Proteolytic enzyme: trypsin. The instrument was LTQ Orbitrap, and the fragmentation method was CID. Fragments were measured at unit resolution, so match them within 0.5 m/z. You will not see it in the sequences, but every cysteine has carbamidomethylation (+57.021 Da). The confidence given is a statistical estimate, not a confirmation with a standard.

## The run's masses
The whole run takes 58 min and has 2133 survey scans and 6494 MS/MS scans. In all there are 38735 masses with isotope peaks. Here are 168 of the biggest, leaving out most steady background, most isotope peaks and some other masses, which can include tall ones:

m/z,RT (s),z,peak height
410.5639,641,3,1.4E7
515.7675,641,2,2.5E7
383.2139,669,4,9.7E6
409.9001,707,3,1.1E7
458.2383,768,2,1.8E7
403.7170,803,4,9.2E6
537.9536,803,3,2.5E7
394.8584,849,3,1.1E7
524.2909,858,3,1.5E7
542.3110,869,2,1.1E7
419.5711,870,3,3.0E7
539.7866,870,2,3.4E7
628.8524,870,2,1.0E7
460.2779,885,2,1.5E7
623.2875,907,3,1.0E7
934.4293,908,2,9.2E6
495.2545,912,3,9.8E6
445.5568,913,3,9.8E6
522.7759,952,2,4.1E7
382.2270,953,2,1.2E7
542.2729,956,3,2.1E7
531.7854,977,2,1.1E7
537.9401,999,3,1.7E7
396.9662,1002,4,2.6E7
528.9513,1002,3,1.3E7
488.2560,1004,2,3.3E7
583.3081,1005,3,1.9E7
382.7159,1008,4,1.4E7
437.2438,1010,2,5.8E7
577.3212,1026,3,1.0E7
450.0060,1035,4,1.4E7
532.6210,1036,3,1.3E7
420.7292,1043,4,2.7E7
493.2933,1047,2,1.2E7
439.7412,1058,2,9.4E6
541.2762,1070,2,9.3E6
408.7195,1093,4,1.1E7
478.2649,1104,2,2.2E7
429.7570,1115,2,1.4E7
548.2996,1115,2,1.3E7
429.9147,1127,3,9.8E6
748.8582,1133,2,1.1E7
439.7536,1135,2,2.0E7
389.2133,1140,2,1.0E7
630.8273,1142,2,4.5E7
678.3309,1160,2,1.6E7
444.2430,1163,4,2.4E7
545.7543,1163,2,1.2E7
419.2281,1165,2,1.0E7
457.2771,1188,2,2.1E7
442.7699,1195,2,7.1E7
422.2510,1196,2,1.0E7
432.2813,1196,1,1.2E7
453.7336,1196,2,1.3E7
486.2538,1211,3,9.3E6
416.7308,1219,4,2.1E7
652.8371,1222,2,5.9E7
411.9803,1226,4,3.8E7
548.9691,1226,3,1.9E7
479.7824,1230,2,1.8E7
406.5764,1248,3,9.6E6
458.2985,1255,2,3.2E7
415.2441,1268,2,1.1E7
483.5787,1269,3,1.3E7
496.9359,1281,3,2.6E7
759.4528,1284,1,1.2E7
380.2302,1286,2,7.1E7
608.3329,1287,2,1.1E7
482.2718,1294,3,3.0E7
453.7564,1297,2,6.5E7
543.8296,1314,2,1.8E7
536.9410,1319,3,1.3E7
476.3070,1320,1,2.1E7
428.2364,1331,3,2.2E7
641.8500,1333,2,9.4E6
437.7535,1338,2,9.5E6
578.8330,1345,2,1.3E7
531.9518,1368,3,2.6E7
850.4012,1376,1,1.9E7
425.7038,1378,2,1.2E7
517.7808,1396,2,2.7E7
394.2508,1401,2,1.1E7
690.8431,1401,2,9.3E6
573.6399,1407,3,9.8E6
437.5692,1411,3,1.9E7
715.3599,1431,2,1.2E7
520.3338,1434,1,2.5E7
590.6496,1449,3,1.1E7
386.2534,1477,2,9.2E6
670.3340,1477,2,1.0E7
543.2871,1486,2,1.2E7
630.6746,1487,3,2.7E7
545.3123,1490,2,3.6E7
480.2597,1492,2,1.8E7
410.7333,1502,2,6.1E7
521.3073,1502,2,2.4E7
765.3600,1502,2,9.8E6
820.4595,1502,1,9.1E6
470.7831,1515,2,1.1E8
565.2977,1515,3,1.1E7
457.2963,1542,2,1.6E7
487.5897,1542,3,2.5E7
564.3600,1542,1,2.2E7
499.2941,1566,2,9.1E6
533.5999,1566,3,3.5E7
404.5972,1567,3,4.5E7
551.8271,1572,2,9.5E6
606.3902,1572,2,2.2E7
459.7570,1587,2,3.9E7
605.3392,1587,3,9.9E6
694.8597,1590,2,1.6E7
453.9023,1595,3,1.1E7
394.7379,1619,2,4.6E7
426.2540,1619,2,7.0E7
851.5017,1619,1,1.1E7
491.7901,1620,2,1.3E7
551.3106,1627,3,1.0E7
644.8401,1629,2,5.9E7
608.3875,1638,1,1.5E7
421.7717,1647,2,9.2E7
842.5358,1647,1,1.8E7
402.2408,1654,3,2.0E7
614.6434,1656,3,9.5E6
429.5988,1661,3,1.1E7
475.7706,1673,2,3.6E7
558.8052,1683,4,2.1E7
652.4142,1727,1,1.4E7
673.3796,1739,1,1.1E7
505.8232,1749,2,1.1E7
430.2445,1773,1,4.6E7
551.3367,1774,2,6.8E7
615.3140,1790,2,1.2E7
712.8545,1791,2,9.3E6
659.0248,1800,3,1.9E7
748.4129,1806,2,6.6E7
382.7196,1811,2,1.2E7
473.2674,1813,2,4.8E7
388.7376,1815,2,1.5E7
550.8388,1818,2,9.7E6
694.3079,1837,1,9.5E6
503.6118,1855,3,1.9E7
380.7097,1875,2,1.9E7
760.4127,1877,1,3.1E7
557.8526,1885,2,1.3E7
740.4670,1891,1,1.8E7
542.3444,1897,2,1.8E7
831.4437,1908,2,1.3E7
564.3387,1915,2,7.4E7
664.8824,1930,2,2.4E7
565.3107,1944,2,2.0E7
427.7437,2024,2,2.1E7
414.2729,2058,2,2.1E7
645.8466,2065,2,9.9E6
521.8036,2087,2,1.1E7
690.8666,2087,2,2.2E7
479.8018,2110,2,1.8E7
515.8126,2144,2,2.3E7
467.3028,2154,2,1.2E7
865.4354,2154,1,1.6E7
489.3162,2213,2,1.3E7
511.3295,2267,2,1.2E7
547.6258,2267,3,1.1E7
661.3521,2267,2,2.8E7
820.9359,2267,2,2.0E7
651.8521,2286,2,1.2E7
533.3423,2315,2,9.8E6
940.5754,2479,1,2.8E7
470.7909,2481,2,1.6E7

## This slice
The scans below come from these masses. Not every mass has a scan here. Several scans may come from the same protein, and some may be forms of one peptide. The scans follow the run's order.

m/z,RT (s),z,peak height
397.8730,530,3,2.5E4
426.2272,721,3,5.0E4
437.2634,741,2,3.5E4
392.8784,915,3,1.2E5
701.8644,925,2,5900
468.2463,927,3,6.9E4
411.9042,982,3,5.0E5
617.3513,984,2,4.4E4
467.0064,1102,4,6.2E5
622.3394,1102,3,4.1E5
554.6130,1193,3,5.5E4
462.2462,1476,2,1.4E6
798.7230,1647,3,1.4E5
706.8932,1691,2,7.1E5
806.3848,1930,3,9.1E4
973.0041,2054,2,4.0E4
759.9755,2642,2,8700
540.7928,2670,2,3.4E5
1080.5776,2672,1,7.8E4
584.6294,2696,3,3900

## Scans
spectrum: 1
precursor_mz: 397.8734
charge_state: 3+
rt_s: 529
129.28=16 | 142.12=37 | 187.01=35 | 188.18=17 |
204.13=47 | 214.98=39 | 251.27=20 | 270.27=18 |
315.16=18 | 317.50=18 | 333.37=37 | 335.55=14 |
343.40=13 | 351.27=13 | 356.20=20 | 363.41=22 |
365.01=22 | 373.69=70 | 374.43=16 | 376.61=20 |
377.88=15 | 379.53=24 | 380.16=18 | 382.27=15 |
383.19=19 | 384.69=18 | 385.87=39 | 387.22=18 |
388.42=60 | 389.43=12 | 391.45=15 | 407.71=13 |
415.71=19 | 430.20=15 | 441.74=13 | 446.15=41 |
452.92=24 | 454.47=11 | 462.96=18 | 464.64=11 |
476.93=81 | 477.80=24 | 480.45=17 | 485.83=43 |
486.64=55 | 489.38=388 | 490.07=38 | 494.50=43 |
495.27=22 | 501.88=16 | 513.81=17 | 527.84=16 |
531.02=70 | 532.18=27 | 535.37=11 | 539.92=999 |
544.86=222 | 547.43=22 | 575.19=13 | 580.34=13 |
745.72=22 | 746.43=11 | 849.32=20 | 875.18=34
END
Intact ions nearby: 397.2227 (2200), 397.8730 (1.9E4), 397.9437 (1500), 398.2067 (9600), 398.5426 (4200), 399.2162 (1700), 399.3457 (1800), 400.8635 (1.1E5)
Proposed peptide: ITKNCEIEGK (99%)
Peaks accounted for: y9(2+) 539.92; y8(2+) 489.38; b6(2+) 373.69; y2 204.13; y4 446.15; b2 214.98; y7 849.32

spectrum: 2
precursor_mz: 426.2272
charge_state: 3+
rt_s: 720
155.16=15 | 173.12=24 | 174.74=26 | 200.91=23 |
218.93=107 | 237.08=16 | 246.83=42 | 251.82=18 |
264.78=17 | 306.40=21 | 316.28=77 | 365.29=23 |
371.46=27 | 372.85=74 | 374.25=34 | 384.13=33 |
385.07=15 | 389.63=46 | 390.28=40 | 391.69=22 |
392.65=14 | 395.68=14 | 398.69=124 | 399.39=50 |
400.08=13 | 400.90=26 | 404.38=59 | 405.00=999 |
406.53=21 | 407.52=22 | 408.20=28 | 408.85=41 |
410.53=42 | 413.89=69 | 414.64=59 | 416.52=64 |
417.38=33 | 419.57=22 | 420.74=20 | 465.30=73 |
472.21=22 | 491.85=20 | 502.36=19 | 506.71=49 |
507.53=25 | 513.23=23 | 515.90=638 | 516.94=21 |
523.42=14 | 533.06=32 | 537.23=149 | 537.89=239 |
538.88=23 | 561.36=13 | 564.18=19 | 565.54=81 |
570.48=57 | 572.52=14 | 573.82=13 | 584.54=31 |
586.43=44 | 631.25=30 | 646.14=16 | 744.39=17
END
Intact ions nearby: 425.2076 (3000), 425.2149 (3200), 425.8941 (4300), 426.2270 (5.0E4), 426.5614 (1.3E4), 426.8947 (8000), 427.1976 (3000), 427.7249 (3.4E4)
Proposed peptide: M(+15.99)VTNAIEKAQR (99%)
Peaks accounted for: y9(2+) 515.90; a2 218.93; y10(2+) 565.54; y5(2+) 316.28; y6(2+) 372.85; y8(2+) 465.30; y3 374.25; y5 631.25; y7(2+) 408.20

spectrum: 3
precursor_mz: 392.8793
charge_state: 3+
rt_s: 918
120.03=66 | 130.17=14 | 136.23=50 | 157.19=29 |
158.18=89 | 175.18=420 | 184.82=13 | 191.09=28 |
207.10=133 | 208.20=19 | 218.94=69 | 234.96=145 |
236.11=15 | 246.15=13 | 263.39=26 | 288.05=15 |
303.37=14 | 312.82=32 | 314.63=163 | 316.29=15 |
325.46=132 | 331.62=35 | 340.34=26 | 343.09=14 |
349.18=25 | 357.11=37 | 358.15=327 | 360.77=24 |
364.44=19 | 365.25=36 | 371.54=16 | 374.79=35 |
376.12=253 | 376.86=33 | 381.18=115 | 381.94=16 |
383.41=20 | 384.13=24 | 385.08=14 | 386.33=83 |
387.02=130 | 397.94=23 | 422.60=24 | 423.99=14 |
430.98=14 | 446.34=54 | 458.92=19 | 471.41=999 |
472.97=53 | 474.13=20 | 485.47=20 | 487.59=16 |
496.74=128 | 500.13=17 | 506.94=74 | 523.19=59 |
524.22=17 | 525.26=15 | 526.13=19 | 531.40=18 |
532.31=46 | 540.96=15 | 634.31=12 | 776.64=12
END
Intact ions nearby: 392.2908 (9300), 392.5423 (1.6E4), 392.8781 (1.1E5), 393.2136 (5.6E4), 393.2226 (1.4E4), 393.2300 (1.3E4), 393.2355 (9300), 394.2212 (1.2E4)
Proposed peptide: YAPNAKDLAGR picked at isotope +1 (95%)
Peaks accounted for: y9(2+) 471.41; y1 175.18; b2 234.96; a2 207.10; precursor-H2O(3+) 387.02; b7(2+) 381.18; y1-NH3 158.18; y10(2+) 506.94; b4 446.34; b9(2+) 472.97; y1-H2O 157.19

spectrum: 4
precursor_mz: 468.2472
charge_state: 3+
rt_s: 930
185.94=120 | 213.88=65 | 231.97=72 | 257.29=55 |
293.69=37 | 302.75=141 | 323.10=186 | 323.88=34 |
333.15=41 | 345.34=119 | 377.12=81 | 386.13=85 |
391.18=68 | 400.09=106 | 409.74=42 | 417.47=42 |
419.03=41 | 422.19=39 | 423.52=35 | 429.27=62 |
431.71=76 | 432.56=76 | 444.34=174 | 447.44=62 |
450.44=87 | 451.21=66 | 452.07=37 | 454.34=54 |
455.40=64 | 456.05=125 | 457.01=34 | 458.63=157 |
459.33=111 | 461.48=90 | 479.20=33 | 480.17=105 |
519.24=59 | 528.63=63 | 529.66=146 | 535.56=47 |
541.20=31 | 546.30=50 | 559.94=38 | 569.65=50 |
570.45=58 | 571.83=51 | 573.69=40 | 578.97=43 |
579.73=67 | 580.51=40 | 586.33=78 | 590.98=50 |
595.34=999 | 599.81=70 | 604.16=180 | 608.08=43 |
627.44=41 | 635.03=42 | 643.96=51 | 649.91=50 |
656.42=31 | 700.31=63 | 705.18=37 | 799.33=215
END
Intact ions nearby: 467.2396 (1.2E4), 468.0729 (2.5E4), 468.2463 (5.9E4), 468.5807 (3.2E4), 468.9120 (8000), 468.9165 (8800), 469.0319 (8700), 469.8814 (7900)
Proposed peptide: NVARDSGVCVVAR (99%)
Peaks accounted for: y11(2+) 595.34; b8 799.33; y5 604.16; y4 444.34; b10(2+) 529.66; y5(2+) 302.75; y3 345.34; b8(2+) 400.09; b9(2+) 480.17; b7 700.31

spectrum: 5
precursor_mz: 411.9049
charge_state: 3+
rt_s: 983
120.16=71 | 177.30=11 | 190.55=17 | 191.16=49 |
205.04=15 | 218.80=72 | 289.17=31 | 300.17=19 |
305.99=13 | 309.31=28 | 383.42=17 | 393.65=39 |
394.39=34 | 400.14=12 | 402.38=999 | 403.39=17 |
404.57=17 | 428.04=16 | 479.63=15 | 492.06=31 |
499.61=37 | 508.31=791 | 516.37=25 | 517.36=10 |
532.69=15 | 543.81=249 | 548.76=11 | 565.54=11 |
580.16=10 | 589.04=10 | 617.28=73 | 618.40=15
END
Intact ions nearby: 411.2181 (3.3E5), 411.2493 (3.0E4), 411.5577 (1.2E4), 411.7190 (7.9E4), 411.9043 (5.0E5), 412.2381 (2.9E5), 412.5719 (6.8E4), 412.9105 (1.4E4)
Proposed peptide: FAGQQLSVKGAK (99%)
Peaks accounted for: y10(2+) 508.31; y11(2+) 543.81; y10-H2O(2+) 499.61

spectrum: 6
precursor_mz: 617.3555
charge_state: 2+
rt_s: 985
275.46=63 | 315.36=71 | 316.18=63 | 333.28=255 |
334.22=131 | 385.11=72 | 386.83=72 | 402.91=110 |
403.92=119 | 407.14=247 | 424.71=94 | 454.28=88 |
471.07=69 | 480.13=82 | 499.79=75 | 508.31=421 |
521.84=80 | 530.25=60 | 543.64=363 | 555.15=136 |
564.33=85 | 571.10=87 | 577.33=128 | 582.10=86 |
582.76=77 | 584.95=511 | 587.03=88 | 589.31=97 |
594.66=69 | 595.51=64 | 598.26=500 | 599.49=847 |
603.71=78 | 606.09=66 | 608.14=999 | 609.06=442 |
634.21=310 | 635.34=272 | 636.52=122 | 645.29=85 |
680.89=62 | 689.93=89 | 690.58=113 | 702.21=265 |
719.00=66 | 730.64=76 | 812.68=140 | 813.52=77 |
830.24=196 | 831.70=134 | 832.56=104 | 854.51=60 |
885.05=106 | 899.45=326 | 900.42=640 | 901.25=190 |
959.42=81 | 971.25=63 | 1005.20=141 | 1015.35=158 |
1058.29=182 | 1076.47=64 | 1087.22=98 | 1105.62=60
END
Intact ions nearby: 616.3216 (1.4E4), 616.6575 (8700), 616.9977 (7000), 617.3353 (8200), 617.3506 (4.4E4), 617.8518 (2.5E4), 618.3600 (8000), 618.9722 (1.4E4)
Proposed peptide: FAGQQLSVKGAK (99%)
Peaks accounted for: precursor-H2O(2+) 608.14; y10(2+) 508.31; y11(2+) 543.64; y7 702.21; y8 830.24; y10 1015.35; b4 403.92; y4 402.91; b11 1087.22; y6 589.31; y6-H2O 571.10; b6 645.29; b9(2+) or y9(2+) 480.13; b9 959.42; b4-NH3 386.83; y4-H2O 385.11

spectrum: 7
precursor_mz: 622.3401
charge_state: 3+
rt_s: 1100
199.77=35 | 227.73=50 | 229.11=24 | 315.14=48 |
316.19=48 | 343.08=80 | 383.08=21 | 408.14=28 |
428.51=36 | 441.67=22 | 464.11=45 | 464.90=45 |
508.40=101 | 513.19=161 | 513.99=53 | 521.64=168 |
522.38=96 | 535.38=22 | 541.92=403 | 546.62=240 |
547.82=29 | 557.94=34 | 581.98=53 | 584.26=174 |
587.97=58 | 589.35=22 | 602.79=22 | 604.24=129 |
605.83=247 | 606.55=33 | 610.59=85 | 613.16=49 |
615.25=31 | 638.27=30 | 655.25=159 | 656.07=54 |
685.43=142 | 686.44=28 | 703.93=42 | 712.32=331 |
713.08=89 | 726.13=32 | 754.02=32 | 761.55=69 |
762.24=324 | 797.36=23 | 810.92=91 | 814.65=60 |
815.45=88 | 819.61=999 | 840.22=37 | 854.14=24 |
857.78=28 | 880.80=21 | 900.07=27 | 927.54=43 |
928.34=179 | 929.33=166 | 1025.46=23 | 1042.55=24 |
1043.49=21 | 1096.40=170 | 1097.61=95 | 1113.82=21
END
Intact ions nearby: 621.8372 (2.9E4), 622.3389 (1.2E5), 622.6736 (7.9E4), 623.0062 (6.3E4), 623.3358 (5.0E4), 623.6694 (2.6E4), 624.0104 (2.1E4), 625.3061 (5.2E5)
Proposed peptide: NLDVNVKGPGPGRESAVR (90%)
Peaks accounted for: y16(2+) 819.61; y11(2+) 541.92; y14(2+) 712.32; y15(2+) 762.24; y12(2+) 605.83; b11(2+) or y16(3+) 546.62; y9 928.34; y17(3+) 584.26; y10(2+) 513.19; b6 or y13(2+) 655.25; y15(3+) 508.40; y16-NH3(2+) or y16-H2O(2+) 810.92; b3 343.08; a3 315.14; b6-NH3 638.27; y10 1025.46

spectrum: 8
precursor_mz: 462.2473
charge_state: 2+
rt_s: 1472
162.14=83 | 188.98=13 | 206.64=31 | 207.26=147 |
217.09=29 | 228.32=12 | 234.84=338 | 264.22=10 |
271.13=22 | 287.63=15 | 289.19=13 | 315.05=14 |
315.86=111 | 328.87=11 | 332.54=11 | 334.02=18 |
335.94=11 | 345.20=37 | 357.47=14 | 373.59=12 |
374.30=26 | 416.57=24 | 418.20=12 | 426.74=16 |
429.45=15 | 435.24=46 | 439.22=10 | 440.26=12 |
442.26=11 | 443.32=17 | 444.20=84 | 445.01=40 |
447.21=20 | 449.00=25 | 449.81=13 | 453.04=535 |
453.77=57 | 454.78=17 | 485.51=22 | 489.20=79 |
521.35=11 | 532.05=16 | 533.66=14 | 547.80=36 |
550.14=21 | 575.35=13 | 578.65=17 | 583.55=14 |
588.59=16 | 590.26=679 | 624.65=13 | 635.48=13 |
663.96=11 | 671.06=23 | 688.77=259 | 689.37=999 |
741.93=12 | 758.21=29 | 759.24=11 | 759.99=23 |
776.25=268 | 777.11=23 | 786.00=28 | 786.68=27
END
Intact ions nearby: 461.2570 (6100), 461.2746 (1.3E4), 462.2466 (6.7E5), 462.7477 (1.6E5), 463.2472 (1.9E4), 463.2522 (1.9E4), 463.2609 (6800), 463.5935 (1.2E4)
Proposed peptide: YAVDAEKK (35%); or GYITDQVK (10%)
More than one sequence is compatible with the scan.
Peaks accounted for (first sequence): y6 689.37; y5 590.26; precursor-H2O(2+) 453.04; b2 234.84; b3-H2O 315.86; y6(2+) 345.20; b2-H2O 217.09; b4 449.00; y6-H2O 671.06

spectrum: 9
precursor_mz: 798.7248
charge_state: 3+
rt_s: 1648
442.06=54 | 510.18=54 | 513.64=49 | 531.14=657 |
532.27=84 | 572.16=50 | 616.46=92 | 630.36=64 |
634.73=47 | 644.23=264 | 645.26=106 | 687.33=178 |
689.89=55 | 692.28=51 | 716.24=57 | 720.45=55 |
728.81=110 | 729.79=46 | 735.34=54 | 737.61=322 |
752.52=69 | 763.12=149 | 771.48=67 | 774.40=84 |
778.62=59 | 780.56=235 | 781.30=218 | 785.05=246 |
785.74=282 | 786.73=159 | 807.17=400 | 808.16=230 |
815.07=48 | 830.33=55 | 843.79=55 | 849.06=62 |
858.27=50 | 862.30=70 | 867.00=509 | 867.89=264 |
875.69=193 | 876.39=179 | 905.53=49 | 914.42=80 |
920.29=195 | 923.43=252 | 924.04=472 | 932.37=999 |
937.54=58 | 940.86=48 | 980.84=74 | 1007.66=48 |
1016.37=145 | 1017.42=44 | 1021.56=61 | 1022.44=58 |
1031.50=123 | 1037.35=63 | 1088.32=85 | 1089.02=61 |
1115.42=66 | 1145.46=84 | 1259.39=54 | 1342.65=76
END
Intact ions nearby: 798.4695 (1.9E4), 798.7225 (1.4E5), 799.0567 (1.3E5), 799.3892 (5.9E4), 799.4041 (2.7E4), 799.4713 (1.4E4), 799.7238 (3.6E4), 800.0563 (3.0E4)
Proposed peptide: IRNEM(+15.99)LGGEEGGNTIYIPTGEK (99%)
Peaks accounted for: b17(2+) 932.37; y5 531.14; b16-H2O(2+) 867.00; y7 807.17; b14(2+) 737.61; b15-NH3(2+) or b15-H2O(2+) 785.74; y6 644.23; b17-H2O(2+) 923.43; y7 13C 808.16; y8 920.29; b16(2+) 875.69; b13(2+) 687.33; b9 1016.37; b19(2+) 1031.50; b14-H2O(2+) 728.81; y6 13C 645.26; y5 13C 532.27; b10 1145.46; b18(2+) 980.84; b21-H2O(2+) 1115.42; b12(2+) 630.36; y9 1021.56; b7 830.33; y13(2+) 689.89; b12 1259.39; b9 13C 1017.42

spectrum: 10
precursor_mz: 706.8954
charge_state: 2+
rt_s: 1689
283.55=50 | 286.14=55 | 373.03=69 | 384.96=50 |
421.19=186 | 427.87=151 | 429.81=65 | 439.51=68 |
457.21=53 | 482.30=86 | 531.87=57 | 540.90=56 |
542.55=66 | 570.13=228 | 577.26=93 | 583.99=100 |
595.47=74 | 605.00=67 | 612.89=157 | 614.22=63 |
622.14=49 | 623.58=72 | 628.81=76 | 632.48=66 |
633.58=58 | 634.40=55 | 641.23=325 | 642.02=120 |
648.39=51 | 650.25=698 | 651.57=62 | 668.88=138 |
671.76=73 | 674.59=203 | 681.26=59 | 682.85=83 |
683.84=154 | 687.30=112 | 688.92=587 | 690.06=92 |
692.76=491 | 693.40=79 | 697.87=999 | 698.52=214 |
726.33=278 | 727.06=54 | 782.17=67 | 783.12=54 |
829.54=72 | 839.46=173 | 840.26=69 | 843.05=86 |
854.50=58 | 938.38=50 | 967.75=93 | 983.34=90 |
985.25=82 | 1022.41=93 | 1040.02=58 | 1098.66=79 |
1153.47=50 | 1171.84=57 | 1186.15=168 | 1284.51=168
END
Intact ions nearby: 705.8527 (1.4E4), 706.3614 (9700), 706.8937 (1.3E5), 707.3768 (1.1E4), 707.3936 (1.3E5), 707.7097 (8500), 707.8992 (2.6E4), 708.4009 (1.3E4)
Proposed peptide: QLDADQSVKLPAK (40%)
Peaks accounted for: precursor-H2O(2+) 697.87; y12 1284.51; b4 427.87; y11-H2O(2+) 577.26; b9 or y9 985.25; y11-H2O 1153.47

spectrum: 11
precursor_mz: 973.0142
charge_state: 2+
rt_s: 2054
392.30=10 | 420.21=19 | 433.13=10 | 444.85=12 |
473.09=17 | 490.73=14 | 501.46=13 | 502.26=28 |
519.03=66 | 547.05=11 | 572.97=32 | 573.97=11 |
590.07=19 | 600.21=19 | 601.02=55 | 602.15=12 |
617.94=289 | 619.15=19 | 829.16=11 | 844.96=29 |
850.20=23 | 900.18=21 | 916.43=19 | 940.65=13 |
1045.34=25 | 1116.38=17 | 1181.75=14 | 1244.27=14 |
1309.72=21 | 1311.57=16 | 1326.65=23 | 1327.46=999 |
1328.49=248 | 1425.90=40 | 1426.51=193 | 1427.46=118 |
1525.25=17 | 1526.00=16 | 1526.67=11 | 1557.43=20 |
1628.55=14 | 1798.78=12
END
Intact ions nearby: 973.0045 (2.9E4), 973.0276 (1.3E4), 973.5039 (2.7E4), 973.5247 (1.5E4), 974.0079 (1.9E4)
Proposed peptide: unassigned

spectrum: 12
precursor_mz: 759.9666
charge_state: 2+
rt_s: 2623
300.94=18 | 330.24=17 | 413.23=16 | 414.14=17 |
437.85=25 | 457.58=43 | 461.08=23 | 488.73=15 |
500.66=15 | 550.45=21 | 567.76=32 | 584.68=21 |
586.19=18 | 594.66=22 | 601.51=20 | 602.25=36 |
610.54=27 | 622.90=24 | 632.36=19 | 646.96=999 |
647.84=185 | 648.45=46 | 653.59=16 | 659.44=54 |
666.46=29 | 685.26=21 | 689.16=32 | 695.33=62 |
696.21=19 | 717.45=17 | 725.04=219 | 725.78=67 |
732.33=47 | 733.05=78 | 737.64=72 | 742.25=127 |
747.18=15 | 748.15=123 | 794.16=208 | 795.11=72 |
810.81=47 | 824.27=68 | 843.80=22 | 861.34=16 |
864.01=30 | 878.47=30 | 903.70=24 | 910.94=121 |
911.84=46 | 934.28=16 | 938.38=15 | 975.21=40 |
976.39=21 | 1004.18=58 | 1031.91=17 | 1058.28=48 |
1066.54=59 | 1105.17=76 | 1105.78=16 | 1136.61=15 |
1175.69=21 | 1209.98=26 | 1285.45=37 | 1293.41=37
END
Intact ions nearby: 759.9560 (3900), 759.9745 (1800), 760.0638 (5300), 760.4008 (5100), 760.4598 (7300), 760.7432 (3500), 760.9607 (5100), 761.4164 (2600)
Proposed peptide: LIPEEIVPITPLGK (90%)
Peaks accounted for: y12(2+) 646.96; y7 725.04; b7 794.16; b7 13C 795.11; y8 824.27; b6 695.33; y10 1066.54; b9 1004.18; b6 13C 696.21

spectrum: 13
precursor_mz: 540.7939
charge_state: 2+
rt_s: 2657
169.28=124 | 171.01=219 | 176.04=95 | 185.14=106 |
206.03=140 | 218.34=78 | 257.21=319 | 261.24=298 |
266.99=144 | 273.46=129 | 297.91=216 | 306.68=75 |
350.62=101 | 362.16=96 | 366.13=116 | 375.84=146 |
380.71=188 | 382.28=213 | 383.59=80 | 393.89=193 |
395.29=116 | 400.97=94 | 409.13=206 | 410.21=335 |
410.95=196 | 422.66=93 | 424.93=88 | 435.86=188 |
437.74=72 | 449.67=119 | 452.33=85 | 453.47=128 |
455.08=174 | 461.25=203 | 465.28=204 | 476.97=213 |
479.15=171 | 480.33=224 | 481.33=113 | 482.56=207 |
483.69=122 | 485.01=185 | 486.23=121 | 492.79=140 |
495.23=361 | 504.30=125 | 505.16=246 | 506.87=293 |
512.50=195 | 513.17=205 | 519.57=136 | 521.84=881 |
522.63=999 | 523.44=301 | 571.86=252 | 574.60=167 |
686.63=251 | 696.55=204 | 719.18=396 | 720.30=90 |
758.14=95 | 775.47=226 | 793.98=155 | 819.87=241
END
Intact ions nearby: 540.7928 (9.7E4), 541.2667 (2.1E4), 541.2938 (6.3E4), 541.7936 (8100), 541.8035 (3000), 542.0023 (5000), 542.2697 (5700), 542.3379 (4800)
Proposed peptide: (+42.01)-MYAVIVTGGK (90%)
Peaks accounted for: b6 719.18; y3 261.24; y5 461.25; a4 479.15; y4 362.16; b6 13C 720.30

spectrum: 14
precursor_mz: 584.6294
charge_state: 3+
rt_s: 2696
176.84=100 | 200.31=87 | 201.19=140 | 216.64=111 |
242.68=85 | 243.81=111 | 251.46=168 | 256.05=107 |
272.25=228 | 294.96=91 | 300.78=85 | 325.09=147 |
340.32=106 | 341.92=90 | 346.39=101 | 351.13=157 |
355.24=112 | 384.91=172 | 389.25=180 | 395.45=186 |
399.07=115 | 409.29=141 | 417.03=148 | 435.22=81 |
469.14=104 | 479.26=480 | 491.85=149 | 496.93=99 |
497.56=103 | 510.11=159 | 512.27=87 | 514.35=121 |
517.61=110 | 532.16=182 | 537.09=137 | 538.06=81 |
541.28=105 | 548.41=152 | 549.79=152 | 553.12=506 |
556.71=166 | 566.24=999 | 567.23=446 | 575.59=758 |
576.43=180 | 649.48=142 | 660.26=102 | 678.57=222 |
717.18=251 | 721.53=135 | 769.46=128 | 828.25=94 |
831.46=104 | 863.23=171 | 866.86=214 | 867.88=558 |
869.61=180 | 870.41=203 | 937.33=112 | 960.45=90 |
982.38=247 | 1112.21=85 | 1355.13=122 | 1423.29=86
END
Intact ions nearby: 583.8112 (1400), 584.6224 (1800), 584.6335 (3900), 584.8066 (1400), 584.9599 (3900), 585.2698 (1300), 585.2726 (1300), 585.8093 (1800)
Proposed peptide: VVSVGPDDTLM(+15.99)TAFQR (55%)
Peaks accounted for: b11(2+) 566.24; b9 870.41; y9(2+) 549.79; y6 or b8 769.46

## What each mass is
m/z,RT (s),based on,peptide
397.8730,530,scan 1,ITKNCEIEGK
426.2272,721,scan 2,M(+15.99)VTNAIEKAQR
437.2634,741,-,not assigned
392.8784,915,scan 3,YAPNAKDLAGR picked at isotope +1
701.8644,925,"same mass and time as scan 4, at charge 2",NVARDSGVCVVAR
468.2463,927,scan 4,NVARDSGVCVVAR
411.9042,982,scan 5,FAGQQLSVKGAK
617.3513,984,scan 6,FAGQQLSVKGAK
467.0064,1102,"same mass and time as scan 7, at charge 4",NLDVNVKGPGPGRESAVR
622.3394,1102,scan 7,NLDVNVKGPGPGRESAVR
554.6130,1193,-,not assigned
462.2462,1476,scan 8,YAVDAEKK (only a guess)
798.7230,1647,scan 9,IRNEM(+15.99)LGGEEGGNTIYIPTGEK
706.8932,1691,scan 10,QLDADQSVKLPAK (only a guess)
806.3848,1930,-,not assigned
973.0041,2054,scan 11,not assigned
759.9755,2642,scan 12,LIPEEIVPITPLGK
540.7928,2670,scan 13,(+42.01)-MYAVIVTGGK
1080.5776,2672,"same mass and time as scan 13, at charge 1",(+42.01)-MYAVIVTGGK
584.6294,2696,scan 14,VVSVGPDDTLM(+15.99)TAFQR (uncertain)